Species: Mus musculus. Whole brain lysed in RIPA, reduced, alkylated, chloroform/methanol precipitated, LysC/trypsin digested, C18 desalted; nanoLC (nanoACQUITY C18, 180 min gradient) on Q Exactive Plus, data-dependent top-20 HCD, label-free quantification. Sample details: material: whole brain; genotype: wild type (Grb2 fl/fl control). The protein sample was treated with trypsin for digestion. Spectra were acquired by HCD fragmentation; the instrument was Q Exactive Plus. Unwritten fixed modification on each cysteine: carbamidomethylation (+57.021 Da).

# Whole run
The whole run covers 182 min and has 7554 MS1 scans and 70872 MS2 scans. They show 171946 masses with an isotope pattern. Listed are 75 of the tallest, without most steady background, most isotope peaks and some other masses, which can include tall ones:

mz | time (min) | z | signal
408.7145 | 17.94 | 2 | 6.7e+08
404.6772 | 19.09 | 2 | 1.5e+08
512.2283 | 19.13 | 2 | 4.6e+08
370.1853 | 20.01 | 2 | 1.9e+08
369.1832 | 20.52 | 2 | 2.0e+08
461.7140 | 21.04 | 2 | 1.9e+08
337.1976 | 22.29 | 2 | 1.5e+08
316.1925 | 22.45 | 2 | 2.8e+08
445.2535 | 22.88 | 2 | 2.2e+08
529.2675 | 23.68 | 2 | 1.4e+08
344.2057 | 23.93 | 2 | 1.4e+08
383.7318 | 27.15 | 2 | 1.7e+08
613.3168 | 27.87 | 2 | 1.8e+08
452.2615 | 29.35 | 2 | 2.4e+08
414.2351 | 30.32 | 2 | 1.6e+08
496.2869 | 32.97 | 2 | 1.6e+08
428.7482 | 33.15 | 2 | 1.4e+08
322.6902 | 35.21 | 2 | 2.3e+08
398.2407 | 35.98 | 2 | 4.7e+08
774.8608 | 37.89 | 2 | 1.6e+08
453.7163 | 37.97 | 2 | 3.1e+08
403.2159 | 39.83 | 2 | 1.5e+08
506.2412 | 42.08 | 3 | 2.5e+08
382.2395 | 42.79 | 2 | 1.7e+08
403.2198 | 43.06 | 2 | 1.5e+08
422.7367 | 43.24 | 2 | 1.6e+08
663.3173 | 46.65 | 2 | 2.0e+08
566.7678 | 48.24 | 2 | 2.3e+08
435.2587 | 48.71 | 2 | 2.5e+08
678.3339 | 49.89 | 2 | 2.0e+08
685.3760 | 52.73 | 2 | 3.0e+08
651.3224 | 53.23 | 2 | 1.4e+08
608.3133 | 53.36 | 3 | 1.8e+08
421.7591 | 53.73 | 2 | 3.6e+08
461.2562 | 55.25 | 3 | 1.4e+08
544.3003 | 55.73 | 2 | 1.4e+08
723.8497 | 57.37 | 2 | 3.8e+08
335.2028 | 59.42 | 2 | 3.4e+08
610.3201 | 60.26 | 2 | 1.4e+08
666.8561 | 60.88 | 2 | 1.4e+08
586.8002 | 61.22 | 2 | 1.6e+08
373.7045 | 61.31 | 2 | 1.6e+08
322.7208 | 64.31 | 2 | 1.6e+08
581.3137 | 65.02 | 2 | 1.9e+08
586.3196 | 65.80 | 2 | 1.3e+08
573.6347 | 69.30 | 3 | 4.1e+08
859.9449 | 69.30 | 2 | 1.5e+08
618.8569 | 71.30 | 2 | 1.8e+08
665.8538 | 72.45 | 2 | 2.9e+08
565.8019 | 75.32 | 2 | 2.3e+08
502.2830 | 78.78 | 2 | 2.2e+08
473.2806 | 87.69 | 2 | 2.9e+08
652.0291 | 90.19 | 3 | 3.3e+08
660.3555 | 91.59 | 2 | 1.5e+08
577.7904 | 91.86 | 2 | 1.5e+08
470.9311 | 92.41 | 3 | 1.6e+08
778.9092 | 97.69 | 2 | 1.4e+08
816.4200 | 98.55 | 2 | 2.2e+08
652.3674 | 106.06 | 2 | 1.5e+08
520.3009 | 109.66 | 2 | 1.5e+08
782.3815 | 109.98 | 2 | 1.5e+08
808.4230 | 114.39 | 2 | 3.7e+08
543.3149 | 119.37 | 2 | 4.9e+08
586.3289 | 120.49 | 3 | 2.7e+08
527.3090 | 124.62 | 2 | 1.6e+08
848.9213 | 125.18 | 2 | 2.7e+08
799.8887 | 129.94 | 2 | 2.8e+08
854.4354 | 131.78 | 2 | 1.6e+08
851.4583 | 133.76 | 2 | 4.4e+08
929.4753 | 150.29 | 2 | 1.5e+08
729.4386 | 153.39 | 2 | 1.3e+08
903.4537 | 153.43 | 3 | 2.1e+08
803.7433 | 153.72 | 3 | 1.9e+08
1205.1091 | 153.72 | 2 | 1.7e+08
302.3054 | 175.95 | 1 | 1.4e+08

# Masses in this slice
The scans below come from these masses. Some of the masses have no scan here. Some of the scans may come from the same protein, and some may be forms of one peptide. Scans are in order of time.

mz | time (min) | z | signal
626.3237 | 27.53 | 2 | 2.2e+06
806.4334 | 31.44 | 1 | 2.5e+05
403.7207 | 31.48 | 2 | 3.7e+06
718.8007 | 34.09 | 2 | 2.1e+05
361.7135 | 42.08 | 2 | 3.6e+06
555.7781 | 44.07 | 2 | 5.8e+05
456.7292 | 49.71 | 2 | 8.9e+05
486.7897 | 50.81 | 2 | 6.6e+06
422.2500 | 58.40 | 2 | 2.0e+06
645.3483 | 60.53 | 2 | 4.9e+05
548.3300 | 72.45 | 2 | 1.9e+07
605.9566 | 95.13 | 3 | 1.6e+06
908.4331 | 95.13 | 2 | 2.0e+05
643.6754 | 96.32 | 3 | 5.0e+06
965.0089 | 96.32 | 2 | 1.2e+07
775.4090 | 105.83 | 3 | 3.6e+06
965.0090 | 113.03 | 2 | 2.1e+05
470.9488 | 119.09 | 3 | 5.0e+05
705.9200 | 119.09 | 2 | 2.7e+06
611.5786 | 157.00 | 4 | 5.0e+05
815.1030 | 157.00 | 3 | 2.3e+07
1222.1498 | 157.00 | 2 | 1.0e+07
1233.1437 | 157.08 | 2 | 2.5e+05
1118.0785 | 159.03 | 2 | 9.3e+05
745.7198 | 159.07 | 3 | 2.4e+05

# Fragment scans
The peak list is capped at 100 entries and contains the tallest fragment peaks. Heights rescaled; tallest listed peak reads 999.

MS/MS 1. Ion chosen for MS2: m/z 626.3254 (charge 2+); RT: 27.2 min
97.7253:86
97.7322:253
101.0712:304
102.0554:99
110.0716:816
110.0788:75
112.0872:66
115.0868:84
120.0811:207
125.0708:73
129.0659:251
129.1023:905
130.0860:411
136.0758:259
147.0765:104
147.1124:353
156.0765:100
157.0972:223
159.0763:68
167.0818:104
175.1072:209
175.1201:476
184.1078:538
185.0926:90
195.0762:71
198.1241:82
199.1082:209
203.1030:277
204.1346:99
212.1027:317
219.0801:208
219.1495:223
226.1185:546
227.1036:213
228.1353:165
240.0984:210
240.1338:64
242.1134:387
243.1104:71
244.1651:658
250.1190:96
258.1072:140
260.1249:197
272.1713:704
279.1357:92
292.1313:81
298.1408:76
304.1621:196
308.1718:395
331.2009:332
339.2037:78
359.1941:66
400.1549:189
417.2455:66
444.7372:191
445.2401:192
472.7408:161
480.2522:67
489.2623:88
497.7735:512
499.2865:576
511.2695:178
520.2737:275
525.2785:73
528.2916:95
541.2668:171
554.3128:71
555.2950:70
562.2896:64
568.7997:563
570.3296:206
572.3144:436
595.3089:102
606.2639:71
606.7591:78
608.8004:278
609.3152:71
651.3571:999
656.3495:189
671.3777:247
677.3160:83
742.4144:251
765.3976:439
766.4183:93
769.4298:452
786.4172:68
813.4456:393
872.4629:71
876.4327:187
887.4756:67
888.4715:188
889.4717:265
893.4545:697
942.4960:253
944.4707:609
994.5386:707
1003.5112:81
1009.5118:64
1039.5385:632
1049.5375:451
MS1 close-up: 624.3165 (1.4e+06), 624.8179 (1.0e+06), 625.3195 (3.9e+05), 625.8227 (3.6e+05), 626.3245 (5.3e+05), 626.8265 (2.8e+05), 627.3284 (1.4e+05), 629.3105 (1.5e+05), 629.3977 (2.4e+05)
Explained peaks: y1 175.1201 | y2 304.1621 | y3 417.2455 | y4 554.3128 | y5 651.3571 | y6 765.3976 | y7 893.4545 | y9 1049.5375 | y9^2 525.2785 | b2 203.1030 | b3 260.1249 | b4 359.1941 | y7-NH3 876.4327 | b2-H2O 185.0926 | b3-H2O 242.1134 | a2 175.1072 | a4 331.2009 | imm Q 101.0712 | imm E 102.0554 | imm H 110.0716 | imm R-NH3 112.0872
Interpretation: TTGVQNPHIER (confident)

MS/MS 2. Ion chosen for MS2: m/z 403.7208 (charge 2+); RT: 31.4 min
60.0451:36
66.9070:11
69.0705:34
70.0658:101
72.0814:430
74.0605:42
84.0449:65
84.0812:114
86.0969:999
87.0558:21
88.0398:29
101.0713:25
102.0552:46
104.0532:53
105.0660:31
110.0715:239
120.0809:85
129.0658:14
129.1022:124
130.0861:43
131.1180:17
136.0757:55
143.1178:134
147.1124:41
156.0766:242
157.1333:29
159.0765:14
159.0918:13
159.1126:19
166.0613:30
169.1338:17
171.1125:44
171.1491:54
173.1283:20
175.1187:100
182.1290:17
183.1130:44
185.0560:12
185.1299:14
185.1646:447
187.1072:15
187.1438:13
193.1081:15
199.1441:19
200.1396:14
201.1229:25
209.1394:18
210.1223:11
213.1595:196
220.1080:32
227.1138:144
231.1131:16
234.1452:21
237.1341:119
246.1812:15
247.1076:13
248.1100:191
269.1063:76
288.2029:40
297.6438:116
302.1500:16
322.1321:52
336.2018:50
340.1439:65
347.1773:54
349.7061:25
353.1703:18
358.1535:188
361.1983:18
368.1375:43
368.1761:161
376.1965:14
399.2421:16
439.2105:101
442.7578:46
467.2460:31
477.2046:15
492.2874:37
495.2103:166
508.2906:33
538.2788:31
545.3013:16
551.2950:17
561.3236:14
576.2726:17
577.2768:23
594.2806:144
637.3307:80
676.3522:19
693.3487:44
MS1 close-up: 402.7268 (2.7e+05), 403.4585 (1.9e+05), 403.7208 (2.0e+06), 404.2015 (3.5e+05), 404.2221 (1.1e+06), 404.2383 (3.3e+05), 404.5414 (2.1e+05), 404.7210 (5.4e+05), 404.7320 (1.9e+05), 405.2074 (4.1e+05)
Explained peaks: y1 156.0766 | y2 227.1138 | y3 358.1535 | y4 495.2103 | y4^2 248.1100 | y5 594.2806 | y5^2 297.6438 | y6 693.3487 | y6^2 347.1773 | b2 213.1595 | y3-H2O 340.1439 | y4-H2O 477.2046 | a2 185.1646 | int. VV-CO 171.1491 | int. VV 199.1441 | int. VH-CO 209.1394 | int. VH 237.1341 | int. HM 269.1063 | int. VVH 336.2018 | int. VHM 368.1761 | int. VHMA 439.2105 | int. VVHM 467.2460 | imm V 72.0814 | imm L/I 86.0969 | imm M 104.0532 | imm H 110.0715
Interpretation: IVVHMAH (confident)

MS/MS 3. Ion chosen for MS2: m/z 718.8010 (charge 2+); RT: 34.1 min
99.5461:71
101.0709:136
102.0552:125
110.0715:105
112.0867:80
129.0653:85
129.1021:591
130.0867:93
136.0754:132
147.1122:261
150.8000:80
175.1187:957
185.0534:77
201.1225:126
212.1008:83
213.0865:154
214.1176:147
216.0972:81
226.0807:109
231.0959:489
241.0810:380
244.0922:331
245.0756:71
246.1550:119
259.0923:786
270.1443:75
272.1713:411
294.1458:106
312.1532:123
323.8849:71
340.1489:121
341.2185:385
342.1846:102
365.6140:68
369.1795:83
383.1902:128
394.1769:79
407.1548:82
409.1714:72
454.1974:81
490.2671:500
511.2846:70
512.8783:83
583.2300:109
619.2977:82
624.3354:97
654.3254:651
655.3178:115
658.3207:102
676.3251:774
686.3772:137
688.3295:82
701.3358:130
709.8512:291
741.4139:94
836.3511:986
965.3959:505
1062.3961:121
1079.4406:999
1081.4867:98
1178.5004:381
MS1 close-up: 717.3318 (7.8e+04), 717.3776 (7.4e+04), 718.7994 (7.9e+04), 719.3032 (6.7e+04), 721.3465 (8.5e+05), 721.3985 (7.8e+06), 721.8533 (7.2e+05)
Explained peaks: y1 175.1187 | y4 490.2671 | y5 619.2977 | y6 676.3251 | y7 836.3511 | y8 965.3959 | y9 1079.4406 | y10 1178.5004 | b2 259.0923 | y6-H2O 658.3207 | b2-H2O 241.0810 | b3-H2O 340.1489 | b4-H2O 454.1974 | b5-H2O 583.2300 | a1 102.0552 | a2 231.0959 | int. SL 201.1225 | int. VN 214.1176 | int. NE-CO 216.0972 | int. NE-H2O 226.0807 | int. NE 244.0922 | imm R-NH3 112.0867
Interpretation: EEVNECGESLDR (confident)

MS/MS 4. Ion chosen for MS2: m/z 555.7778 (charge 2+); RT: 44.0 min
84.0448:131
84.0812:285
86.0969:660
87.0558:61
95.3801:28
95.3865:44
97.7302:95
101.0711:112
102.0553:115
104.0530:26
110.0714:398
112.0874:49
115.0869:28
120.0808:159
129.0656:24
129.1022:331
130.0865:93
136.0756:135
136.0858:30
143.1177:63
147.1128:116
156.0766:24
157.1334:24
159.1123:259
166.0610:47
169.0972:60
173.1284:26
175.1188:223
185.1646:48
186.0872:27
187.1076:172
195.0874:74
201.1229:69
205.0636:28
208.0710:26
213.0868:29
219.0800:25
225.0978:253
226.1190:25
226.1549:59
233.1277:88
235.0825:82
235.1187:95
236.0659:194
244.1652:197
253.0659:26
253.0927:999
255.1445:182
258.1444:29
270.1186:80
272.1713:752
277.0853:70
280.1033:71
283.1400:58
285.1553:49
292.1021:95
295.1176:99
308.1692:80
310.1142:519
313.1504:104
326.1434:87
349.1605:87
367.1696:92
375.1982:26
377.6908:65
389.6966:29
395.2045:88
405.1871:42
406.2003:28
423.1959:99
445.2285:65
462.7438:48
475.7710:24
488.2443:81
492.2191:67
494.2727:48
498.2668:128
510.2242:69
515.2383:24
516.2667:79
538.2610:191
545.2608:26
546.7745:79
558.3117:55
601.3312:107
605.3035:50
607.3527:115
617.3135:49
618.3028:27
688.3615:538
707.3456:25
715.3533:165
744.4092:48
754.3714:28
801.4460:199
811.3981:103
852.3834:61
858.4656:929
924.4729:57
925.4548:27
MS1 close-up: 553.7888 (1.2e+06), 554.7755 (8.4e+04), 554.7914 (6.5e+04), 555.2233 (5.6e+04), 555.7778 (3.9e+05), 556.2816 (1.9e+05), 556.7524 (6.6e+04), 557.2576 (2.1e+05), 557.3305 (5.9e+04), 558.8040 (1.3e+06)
Explained peaks: y1 175.1188 | y2 272.1713 | y4 488.2443 | y5 601.3312 | y6 688.3615 | y7 801.4460 | y8 858.4656 | y9^2 498.2668 | b2 253.0927 | b3 310.1142 | b4 423.1959 | y2-NH3 255.1445 | b2-H2O 235.0825 | b3-H2O 292.1021 | b4-H2O 405.1871 | b5-H2O 492.2191 | b6-H2O 605.3035 | a2 225.0978 | a4 395.2045 | p-H2O^2 546.7745 | int. IS-CO 173.1284 | int. HG 195.0874 | int. IS 201.1229 | int. GIS 258.1444 | int. HGI 308.1692 | imm E-H2O 84.0448 | imm L/I 86.0969 | imm E 102.0553 | imm H 110.0714 | imm R-NH3 112.0874
Interpretation: DHGISLSEPR (fairly confident)
Looks chimeric with: SVIGHLHPHGG [z=2] - b2 187.1076 | y3 270.1186 | y4 367.1696 | b5 494.2727 | b6 607.3527 | y6 617.3135 | b7 744.4092 | y7 754.3714 | y8 811.3981 | y9 924.4729

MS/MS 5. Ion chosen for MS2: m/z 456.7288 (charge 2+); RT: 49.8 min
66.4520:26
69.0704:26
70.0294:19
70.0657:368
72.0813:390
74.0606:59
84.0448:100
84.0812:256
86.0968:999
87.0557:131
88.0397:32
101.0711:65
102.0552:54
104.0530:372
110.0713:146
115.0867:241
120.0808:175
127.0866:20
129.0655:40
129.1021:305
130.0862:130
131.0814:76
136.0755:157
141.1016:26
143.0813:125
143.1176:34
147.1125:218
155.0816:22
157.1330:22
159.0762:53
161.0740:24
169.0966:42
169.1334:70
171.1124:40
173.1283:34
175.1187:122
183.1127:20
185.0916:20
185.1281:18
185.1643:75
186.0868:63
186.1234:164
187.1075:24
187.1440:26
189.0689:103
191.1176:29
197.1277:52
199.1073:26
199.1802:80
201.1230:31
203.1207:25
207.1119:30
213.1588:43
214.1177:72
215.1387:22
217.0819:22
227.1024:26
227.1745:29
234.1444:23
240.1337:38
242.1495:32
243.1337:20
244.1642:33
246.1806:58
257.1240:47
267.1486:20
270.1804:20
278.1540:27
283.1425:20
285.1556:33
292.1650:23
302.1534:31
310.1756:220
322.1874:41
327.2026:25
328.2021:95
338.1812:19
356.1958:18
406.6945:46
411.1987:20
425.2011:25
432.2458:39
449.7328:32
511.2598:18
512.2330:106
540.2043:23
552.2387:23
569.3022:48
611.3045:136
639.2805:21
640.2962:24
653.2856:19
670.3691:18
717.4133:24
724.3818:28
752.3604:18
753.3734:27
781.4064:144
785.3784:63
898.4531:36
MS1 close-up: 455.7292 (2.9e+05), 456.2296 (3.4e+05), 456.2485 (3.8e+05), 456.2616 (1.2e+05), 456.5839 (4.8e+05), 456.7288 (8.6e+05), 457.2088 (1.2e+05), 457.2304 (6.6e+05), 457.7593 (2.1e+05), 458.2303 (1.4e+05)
Explained peaks: y1 147.1125 | y2 310.1756 | y3 425.2011 | y4 512.2330 | y5 611.3045 | y6 724.3818 | y7 781.4064 | b2 189.0689 | b3 302.1534 | y1-H2O 129.1021 | y1-NH3 130.0862 | y2-H2O 292.1650 | a2 161.0740 | int. GIV 270.1804 | imm V 72.0813 | imm K-NH3 84.0812 | imm L/I 86.0968 | imm D 88.0397 | imm M 104.0530 | imm Y 136.0755
Interpretation: MGIVSDYK (confident)

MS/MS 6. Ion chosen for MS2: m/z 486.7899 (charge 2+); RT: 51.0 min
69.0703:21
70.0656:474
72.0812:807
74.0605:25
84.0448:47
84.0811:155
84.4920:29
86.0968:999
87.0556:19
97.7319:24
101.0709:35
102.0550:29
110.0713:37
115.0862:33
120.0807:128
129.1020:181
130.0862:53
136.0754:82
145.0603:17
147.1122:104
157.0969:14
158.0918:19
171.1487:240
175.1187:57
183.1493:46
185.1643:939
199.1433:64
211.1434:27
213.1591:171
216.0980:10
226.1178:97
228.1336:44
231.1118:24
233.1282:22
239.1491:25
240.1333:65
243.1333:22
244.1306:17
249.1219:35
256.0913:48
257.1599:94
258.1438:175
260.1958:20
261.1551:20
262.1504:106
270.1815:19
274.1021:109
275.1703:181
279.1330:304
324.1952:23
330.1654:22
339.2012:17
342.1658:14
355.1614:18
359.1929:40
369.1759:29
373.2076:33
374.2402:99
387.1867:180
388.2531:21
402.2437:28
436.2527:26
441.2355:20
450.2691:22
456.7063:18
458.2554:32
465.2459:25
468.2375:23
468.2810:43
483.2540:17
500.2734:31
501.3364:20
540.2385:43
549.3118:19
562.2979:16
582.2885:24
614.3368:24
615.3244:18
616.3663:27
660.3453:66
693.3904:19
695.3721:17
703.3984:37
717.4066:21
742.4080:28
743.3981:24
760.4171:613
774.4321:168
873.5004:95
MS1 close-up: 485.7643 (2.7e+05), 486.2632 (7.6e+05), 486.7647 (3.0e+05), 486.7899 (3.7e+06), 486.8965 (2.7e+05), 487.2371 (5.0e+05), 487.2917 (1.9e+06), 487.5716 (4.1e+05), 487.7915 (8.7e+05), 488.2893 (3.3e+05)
Explained peaks: y1 147.1122 | y2 275.1703 | y3 374.2402 | y5 616.3663 | y6 703.3984 | y7 760.4171 | y8 873.5004 | b2 213.1591 | b3 270.1815 | y1-H2O 129.1020 | y1-NH3 130.0862 | y2-H2O 257.1599 | y2-NH3 258.1438 | y7-H2O 742.4080 | y7-NH3 743.3981 | b4-H2O 339.2012 | a2 185.1643 | int. GS 145.0603 | int. VQ 228.1336 | int. EL 243.1333 | int. GSE-H2O 256.0913 | int. GSE 274.1021 | int. SEL 330.1654 | int. IGSE 387.1867 | imm V 72.0812 | imm E-H2O 84.0448 | imm K-NH3 84.0811 | imm L/I 86.0968 | imm Q 101.0709 | imm E 102.0550
Interpretation: VIGSELVQK (confident)

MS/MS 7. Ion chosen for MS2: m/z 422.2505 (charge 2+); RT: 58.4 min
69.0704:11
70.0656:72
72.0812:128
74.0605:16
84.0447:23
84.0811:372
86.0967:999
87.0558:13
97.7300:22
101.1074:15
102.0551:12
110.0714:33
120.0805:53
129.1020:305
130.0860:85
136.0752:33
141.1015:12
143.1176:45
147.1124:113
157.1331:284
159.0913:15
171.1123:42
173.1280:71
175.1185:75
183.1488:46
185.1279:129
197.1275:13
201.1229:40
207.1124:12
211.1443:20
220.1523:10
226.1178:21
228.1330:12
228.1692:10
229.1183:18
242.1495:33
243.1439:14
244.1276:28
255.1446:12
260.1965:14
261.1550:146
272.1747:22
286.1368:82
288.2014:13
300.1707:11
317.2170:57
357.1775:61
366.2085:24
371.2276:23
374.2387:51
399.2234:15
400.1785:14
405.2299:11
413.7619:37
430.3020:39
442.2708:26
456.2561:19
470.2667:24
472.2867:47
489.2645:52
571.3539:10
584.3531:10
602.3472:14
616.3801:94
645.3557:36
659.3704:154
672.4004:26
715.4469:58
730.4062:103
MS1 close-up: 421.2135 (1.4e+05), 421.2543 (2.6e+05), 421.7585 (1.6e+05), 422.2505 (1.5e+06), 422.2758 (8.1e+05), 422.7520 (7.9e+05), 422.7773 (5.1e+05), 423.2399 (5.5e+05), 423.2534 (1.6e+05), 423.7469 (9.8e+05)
Explained peaks: y1 147.1124 | y2 261.1550 | y3 374.2387 | y4 489.2645 | y5 602.3472 | y6 659.3704 | y7 730.4062 | b2 185.1279 | b3 242.1495 | y1-H2O 129.1020 | y1-NH3 130.0860 | y2-H2O 243.1439 | y2-NH3 244.1276 | a2 157.1331 | int. GL-CO 143.1176 | int. GL 171.1123 | int. LD-CO 201.1229 | int. IN 228.1330 | int. LD 229.1183 | int. GLD 286.1368 | int. AGLD 357.1775 | int. GLDI 399.2234 | imm K-NH3 84.0811 | imm L/I 86.0967 | imm N 87.0558 | imm K 101.1074
Interpretation: LAGLDINK (confident)

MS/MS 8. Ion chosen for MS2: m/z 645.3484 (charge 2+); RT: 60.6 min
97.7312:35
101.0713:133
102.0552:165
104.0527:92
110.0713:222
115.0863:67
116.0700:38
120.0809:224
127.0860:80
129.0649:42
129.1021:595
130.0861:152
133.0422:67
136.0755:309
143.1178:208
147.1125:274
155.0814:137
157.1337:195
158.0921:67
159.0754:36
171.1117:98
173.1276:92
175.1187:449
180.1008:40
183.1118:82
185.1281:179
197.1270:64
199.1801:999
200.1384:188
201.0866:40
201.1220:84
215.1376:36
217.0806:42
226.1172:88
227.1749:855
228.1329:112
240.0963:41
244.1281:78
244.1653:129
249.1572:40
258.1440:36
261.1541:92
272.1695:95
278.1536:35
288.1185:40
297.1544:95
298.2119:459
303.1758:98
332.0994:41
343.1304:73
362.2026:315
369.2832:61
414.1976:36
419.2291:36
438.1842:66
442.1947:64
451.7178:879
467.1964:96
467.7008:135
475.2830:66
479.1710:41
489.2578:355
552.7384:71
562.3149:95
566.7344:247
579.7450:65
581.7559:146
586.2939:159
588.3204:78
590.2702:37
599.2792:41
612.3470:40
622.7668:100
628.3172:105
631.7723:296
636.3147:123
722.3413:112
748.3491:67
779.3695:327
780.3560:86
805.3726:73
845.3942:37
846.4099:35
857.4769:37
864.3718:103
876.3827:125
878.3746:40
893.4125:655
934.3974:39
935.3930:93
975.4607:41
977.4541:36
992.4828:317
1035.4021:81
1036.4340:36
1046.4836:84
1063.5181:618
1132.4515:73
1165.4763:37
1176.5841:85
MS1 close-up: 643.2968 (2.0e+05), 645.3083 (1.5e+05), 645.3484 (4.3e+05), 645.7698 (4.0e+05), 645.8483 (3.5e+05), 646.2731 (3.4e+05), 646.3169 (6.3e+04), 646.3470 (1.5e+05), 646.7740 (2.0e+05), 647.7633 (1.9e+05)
Explained peaks: y1 147.1125 | y2 261.1541 | y3 362.2026 | y4 475.2830 | y5 562.3149 | y6 722.3413 | y7 779.3695 | y8 893.4125 | y9 992.4828 | y10 1063.5181 | b2 227.1749 | b3 298.2119 | y1-H2O 129.1021 | y1-NH3 130.0861 | y2-NH3 244.1281 | y8-NH3 876.3827 | y9-NH3 975.4607 | y10-NH3 1046.4836 | a2 199.1801 | int. NGC 332.0994 | imm C(cam) 133.0422
Interpretation: ILAVNGCSITNK (confident)

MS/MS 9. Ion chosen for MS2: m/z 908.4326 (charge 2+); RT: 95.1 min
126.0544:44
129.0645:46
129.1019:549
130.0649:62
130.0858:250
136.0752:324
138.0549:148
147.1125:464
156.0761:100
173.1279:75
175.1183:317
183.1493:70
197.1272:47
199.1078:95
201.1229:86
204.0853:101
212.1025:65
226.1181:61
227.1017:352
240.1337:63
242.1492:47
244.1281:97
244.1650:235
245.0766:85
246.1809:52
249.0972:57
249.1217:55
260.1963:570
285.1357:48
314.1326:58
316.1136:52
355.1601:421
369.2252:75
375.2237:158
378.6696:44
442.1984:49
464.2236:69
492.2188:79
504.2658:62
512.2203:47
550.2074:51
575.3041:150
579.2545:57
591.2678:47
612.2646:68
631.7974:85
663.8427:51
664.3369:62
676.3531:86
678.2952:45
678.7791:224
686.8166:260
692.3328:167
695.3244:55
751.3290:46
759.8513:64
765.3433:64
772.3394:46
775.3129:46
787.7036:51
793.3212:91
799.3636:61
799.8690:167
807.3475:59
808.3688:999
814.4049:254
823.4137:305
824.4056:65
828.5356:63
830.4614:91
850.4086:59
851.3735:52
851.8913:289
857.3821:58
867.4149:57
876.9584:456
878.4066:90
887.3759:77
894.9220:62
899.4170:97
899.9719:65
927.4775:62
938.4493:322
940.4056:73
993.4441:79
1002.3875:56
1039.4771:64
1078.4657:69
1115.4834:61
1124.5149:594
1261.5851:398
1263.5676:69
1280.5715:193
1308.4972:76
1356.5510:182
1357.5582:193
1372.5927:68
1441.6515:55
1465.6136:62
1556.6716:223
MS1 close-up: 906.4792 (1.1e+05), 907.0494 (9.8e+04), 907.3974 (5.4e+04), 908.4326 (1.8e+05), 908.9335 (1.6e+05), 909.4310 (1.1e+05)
Explained peaks: y1 147.1125 | y2 260.1963 | y3 375.2237 | y4 504.2658 | y5 575.3041 | y6 676.3531 | y7 823.4137 | y8 938.4493 | y9 1124.5149 | y10 1261.5851 | y11^2 695.3244 | y12^2 759.8513 | y13^2 808.3688 | y14^2 851.8913 | b2 201.1229 | b6 692.3328 | b7 878.4066 | b8 993.4441 | b12 1441.6515 | b13 1556.6716 | y1-H2O 129.1019 | y1-NH3 130.0858 | y11-NH3 1372.5927 | y11-NH3^2 686.8166 | y12-NH3^2 751.3290 | y13-H2O^2 799.3636 | y13-NH3^2 799.8690 | a2 173.1279 | a6 664.3369 | p-H2O^2 899.4170 | int. PE-CO 199.1078 | int. PE 227.1017 | int. ED 245.0766 | int. FT 249.1217 | int. SPE 314.1326 | int. AED 316.1136 | int. PEQ 355.1601 | int. PEQH 492.2188 | int. PEQHW 678.2952 | int. PEQHWD 793.3212
Interpretation: ISPEQHWDFTAEDLK (confident)

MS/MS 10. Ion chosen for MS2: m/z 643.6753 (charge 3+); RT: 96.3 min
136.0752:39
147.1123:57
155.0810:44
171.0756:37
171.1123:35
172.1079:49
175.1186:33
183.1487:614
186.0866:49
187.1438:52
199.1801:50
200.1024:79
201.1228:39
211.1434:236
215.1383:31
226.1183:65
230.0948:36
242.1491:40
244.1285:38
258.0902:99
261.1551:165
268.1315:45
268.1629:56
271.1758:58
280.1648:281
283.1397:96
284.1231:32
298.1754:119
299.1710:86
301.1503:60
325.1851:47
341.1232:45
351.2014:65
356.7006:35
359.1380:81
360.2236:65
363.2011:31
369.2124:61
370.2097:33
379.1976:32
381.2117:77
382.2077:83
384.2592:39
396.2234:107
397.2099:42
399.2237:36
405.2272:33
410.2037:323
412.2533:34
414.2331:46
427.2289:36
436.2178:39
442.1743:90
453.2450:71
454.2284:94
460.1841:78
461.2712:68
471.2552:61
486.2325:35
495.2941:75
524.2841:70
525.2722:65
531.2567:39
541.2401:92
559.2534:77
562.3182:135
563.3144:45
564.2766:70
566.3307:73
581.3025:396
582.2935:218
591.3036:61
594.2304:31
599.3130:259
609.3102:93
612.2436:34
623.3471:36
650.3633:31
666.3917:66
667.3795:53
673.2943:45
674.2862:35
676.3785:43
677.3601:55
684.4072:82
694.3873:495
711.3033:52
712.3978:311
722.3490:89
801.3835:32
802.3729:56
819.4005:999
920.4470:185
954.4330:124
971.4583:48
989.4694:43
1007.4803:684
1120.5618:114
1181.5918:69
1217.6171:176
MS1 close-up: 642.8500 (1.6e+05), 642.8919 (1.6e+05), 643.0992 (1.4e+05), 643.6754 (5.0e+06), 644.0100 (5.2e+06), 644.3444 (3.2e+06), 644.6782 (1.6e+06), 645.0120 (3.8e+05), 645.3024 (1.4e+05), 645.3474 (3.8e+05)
Explained peaks: y1 147.1123 | y2 261.1551 | y3 360.2236 | y4 461.2712 | y5 562.3182 | y6 722.3490 | y7 819.4005 | y7^2 410.2037 | y8 920.4470 | y9 1007.4803 | y10 1120.5618 | y11 1217.6171 | y11^2 609.3102 | b2 200.1024 | b3 301.1503 | b4 414.2331 | b5 471.2552 | b7 599.3130 | b8 712.3978 | y2-NH3 244.1285 | y7-H2O 801.3835 | y7-NH3 802.3729 | y9-H2O 989.4694 | b3-H2O 283.1397 | b3-NH3 284.1231 | b4-H2O 396.2234 | b4-NH3 397.2099 | b5-H2O 453.2450 | b5-NH3 454.2284 | b6-H2O 524.2841 | b7-H2O 581.3025 | b8-H2O 694.3873 | a2 172.1079 | a8 684.4072 | int. LG 171.1123 | int. LP-CO 183.1487 | int. GAG 186.0866 | int. TL-CO 187.1438 | int. IS 201.1228 | int. LP 211.1434 | int. TL 215.1383 | int. PC-CO 230.0948 | int. LGA 242.1491 | int. PC 258.0902 | int. GLP 268.1629 | int. PIS-H2O 280.1648 | int. PIS 298.1754 | int. LGAG 299.1710 | int. TPC 359.1380 | int. PIST 399.2237 | int. TPCT 460.1841 | int. PCTTV 559.2534 | int. PCTTVN 673.2943
Interpretation: QATLGAGLPISTPCTTVNK (confident)

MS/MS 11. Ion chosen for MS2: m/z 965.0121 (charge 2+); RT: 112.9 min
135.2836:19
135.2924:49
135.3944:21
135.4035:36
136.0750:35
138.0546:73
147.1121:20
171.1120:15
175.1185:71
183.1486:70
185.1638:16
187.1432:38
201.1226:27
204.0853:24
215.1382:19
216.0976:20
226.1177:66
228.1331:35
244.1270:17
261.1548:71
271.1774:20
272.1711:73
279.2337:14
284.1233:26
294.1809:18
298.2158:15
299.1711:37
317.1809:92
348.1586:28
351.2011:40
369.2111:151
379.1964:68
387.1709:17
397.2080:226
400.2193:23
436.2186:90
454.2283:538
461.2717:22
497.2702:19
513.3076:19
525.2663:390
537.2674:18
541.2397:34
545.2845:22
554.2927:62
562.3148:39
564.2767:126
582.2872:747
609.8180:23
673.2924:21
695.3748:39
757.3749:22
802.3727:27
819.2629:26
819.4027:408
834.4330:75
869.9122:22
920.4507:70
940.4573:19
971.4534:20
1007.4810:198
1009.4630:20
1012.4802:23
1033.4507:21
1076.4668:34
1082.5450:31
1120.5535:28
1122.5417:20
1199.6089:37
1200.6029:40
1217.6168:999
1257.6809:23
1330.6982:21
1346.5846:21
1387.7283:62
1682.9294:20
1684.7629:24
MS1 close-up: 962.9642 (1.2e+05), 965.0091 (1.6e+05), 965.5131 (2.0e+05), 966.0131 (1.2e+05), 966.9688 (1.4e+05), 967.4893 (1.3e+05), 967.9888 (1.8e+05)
The same neutral mass as scan 10, in a different charge state, but 17 min later. The peaks in common include that scan's y2, y4, y5, y7, y8, y9, y10 and y11.
Explained peaks: y1 147.1121 | y2 261.1548 | y4 461.2717 | y5 562.3148 | y7 819.4027 | y8 920.4507 | y9 1007.4810 | y10 1120.5535 | y11 1217.6168 | y12 1330.6982 | y13 1387.7283 | y2-NH3 244.1270 | y5-NH3 545.2845 | y7-NH3 802.3727 | y11-H2O 1199.6089 | y11-NH3 1200.6029 | b3-NH3 284.1233 | b4-NH3 397.2080 | b5-NH3 454.2283 | b6-NH3 525.2663 | b7-NH3 582.2872 | b8-NH3 695.3748 | int. LG 171.1120 | int. TL-CO 187.1432 | int. IS 201.1226 | int. TL 215.1382 | int. LGAG 299.1711 | int. PCTTVN 673.2924
Interpretation: QATLGAGLPISTPCTTVNK (confident)

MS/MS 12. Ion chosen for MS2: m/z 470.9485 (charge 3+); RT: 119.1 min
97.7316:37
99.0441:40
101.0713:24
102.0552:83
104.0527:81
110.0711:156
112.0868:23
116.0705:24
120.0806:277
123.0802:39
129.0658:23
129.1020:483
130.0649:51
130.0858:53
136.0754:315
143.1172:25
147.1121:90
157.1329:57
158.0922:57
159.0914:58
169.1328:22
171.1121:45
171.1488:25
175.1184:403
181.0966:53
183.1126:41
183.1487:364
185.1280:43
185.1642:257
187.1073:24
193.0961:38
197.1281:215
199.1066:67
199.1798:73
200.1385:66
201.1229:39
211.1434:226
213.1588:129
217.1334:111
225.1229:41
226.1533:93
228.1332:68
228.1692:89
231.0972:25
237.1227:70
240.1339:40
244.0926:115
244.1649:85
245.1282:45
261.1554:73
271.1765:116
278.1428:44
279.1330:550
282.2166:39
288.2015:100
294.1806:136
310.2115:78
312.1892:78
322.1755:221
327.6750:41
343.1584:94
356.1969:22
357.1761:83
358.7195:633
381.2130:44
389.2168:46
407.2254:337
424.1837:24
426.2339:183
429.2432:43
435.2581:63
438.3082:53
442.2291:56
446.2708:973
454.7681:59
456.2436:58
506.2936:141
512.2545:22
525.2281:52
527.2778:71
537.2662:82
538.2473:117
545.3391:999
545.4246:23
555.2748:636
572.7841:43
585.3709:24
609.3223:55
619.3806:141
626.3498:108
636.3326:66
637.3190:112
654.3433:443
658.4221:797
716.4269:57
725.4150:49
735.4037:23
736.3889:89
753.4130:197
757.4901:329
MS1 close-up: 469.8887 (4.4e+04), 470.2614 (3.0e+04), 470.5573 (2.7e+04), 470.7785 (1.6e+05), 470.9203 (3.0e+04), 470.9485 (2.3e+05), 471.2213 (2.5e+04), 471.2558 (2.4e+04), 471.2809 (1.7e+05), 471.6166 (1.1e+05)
Explained peaks: y1 175.1184 | y2 288.2015 | y4 446.2708 | y5 545.3391 | y6 658.4221 | y7 757.4901 | b2 199.1066 | b3 312.1892 | b4 426.2339 | b5 555.2748 | b6 654.3433 | b7 753.4130 | y1-NH3 158.0922 | y2-NH3 271.1765 | y4-NH3 429.2432 | b2-H2O 181.0966 | b3-H2O 294.1806 | b5-H2O 537.2662 | b5-NH3 538.2473 | b6-H2O 636.3326 | b6-NH3 637.3190 | b7-H2O 735.4037 | b7-NH3 736.3889 | a2 171.1121 | a5 527.2778 | a6 626.3498 | a7 725.4150 | int. AI-CO 157.1329 | int. AI 185.1280 | int. VI-CO 185.1642 | int. VS 187.1073 | int. LN-CO 200.1385 | int. VI 213.1588 | int. LN 228.1332 | int. NE 244.0926 | int. NEV 343.1584 | int. LNE 357.1761 | int. NEVV 442.2291 | int. LNEV 456.2436 | imm E 102.0552 | imm R-NH3 112.0868
Interpretation: PTLNEVVIVSAIR (confident)

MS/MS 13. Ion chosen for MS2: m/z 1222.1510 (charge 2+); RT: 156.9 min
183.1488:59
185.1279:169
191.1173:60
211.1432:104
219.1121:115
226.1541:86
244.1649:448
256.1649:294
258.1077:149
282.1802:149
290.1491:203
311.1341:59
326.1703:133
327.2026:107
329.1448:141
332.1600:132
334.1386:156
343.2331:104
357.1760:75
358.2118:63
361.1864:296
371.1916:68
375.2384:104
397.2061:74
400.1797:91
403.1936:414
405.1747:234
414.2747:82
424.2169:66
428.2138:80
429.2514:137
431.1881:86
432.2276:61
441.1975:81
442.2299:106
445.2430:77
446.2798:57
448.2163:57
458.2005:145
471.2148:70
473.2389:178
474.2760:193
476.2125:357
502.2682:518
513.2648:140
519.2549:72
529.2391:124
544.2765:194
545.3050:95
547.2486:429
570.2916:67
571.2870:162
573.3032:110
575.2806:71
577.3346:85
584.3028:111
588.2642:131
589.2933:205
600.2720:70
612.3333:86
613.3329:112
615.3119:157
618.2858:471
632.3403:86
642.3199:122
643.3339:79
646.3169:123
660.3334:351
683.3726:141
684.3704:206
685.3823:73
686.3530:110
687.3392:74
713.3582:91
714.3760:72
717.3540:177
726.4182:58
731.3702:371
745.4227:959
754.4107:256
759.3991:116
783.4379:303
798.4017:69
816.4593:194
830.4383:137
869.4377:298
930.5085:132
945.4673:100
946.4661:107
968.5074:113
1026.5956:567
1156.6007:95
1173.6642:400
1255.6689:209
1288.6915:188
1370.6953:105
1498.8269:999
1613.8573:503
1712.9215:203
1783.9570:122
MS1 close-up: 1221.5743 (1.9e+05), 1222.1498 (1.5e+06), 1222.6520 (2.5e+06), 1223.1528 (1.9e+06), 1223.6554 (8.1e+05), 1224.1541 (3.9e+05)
Explained peaks: y2 244.1649 | y3 343.2331 | y4 414.2747 | y5 577.3346 | y7 745.4227 | y8 816.4593 | y10 1026.5956 | y11 1173.6642 | y12 1288.6915 | y14 1498.8269 | y15 1613.8573 | y16 1712.9215 | y17 1783.9570 | b2 185.1279 | b3 256.1649 | b6 589.2933 | b7 660.3334 | b8 731.3702 | b9 830.4383 | b10 945.4673 | y2-H2O 226.1541 | y23-H2O^2 1156.6007 | b6-H2O 571.2870 | b7-H2O 642.3199 | b8-H2O 713.3582 | a7 632.3403 | int. PI-CO 183.1488 | int. AF-CO 191.1173 | int. PI 211.1432 | int. AF 219.1121 | int. ADA 258.1077 | int. PLA 282.1802 | int. AAF 290.1491 | int. DPI 326.1703 | int. ADAA 329.1448 | int. PAY 332.1600 | int. FAD 334.1386 | int. DAAV 357.1760 | int. FPL 358.2118 | int. AAFA 361.1864 | int. APAY 403.1936 | int. AFAD 405.1747 | int. FPLA 429.2514 | int. DPID 441.1975 | int. PIDF 473.2389 | int. PAYAV 502.2682 | int. PIDFP 570.2916 | int. PLAPAY 613.3329 | int. PIDFPL 683.3726 | b10+i 946.4661
Interpretation: IAAFADAAVDPIDFPLAPAYAVPK (confident)

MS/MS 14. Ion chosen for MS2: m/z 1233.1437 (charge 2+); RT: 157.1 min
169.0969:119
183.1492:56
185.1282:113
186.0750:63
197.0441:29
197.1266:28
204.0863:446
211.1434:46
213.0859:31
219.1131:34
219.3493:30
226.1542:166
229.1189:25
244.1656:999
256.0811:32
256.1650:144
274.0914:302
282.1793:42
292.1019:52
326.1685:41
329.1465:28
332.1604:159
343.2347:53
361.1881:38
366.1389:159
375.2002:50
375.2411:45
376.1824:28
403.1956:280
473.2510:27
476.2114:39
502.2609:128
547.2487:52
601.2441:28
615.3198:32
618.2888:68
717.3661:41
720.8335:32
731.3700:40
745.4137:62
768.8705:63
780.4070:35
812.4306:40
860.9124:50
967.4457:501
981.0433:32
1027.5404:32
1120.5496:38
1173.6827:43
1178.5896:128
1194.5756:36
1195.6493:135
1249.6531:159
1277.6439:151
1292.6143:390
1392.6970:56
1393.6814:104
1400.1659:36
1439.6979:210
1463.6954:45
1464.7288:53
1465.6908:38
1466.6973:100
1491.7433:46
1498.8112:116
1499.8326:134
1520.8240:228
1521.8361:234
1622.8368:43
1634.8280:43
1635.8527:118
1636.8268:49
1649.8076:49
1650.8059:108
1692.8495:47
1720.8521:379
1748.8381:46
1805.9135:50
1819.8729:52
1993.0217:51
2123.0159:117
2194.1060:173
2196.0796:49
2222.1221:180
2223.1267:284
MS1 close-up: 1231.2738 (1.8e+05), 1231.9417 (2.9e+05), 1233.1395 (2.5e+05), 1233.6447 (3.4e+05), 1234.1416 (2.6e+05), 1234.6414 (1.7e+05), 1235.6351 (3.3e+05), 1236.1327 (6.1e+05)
Compared with scan 13, this peptide measures about 21.99 Da heavier. Recurring here: scan 13's b2, b3, b8, y2, y3, y7, y11 and y14. Moved by the same mass: that scan's b10 to 967.4457, y15 to 1635.8527, y17 to 1805.9135.
Explained peaks: y2 244.1656 | y3 343.2347 | y7 745.4137 | y11 1173.6827 | y14 1498.8112 | y15 1635.8527 | y17 1805.9135 | b2 185.1282 | b3 256.1650 | b8 731.3700 | b10 967.4457 | b13 1292.6143 | b14 1439.6979 | b16 1649.8076 | b17 1720.8521 | b21 2123.0159 | b22 2222.1221 | y2-H2O 226.1542 | b9-H2O 812.4306 | a17 1692.8495 | a22 2194.1060 | int. PLA 282.1793 | int. PID 326.1685 | int. ADAA 329.1465 | int. PAY 332.1604 | int. AAFA 361.1881 | int. APAY 403.1956 | b22+i 2223.1267
Interpretation: IAAFADAAVDPIDFPLAPAYAVPK, carrying a sodium ion in place of a proton (+21.982 Da) at an undetermined site (fairly confident)

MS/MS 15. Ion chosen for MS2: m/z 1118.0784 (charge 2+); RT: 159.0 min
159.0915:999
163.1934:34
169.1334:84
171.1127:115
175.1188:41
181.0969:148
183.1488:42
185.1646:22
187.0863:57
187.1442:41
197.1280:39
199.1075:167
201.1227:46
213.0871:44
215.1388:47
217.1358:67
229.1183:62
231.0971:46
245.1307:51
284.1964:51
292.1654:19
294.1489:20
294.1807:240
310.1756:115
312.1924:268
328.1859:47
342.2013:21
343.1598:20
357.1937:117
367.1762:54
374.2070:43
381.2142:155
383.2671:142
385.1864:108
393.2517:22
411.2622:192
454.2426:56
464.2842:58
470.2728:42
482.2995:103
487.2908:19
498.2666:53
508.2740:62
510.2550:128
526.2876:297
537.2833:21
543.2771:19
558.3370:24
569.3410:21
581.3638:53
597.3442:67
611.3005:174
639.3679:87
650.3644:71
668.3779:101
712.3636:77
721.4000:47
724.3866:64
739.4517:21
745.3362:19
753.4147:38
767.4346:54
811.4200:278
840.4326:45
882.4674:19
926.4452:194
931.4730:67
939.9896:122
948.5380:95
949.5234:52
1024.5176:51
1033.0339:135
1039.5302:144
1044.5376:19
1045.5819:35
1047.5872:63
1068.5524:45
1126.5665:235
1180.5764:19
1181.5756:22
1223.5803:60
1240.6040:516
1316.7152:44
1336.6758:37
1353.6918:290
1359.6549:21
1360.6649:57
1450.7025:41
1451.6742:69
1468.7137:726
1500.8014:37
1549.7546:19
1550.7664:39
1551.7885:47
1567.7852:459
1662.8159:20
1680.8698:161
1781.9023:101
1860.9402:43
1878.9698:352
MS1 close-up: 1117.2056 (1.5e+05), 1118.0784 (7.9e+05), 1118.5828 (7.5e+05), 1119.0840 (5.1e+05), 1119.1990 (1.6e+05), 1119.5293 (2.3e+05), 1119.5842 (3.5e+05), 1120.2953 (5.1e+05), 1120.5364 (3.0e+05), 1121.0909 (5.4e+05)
Explained peaks: y2 310.1756 | y3 381.2142 | y4 510.2550 | y5 611.3005 | y6 724.3866 | y7 811.4200 | y8 926.4452 | y9 1039.5302 | y10 1126.5665 | y11 1240.6040 | y12 1353.6918 | y13 1468.7137 | y14 1567.7852 | y15 1680.8698 | y16 1781.9023 | y17 1878.9698 | y17^2 939.9896 | y18^2 1033.0339 | b2 171.1127 | b3 357.1937 | b4 454.2426 | b6 668.3779 | b8 882.4674 | y2-H2O 292.1654 | y11-NH3 1223.5803 | y12-NH3 1336.6758 | y13-H2O 1450.7025 | y13-NH3 1451.6742 | y14-NH3 1550.7664 | y17-H2O 1860.9402 | y17-NH3^2 931.4730 | y18-NH3^2 1024.5176 | b5-H2O 537.2833 | b6-H2O 650.3644 | int. PT-H2O 181.0969 | int. TL-CO 187.1442 | int. TL-H2O 197.1280 | int. PT 199.1075 | int. SL 201.1227 | int. TE-H2O 213.0871 | int. TL 215.1388 | int. DI 229.1183 | int. TE 231.0971 | int. PTL-H2O 294.1807 | int. PTL 312.1924 | int. LVD 328.1859 | int. DIN 343.1598 | int. WPT-H2O 367.1762 | int. WPT 385.1864 | int. PTLV 411.2622 | int. PTLVD 526.2876 | int. PTLVDI 639.3679 | imm W 159.0915
Interpretation: AVWPTLVDINSLDSLTEAYK (confident)

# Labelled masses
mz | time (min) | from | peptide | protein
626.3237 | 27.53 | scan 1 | TTGVQNPHIER | Map2k4
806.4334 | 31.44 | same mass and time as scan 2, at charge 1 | IVVHMAH | Acat1
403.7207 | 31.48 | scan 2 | IVVHMAH | Acat1
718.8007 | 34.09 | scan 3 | EEVNECGESLDR | Plekha1
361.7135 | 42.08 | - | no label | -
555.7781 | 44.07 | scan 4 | DHGISLSEPR | Prrc2c
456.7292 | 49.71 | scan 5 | MGIVSDYK | Uba5
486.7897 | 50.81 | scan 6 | VIGSELVQK | Psmc2
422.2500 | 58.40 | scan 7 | LAGLDINK | Pkia
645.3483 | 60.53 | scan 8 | ILAVNGCSITNK | Magi1
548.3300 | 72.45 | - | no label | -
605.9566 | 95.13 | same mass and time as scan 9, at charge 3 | ISPEQHWDFTAEDLK | Map2k4
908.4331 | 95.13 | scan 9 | ISPEQHWDFTAEDLK | Map2k4
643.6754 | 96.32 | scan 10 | QATLGAGLPISTPCTTVNK | Acat1
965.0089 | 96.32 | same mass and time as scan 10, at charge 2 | QATLGAGLPISTPCTTVNK | Acat1
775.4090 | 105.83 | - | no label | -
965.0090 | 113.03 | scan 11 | QATLGAGLPISTPCTTVNK | Acat1
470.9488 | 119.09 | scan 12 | PTLNEVVIVSAIR | Acat1
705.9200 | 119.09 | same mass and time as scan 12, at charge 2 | PTLNEVVIVSAIR | Acat1
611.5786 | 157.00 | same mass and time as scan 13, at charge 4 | IAAFADAAVDPIDFPLAPAYAVPK | Acat1
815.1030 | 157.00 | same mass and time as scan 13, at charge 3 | IAAFADAAVDPIDFPLAPAYAVPK | Acat1
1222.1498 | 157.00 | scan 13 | IAAFADAAVDPIDFPLAPAYAVPK | Acat1
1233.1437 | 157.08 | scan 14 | IAAFADAAVDPIDFPLAPAYAVPK, carrying a sodium ion in place of a proton (+21.982 Da) at an undetermined site | Acat1
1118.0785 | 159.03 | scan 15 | AVWPTLVDINSLDSLTEAYK | Acox1
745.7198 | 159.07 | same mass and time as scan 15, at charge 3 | AVWPTLVDINSLDSLTEAYK | Acox1

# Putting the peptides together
- Scans 1 and 9: 2 peptides of Dual specificity mitogen-activated protein kinase kinase 4 (Map2k4, P47809). These scans cover residues 63-73 and 87-101 of its 397 residues.
- Scans 2, 10, 11, 12, 13 and 14: 4 peptides of Acetyl-CoA acetyltransferase, mitochondrial (Acat1, Q8QZT1). These scans cover residues 34-46, 103-121, 309-332 and 391-397 of its 424 residues.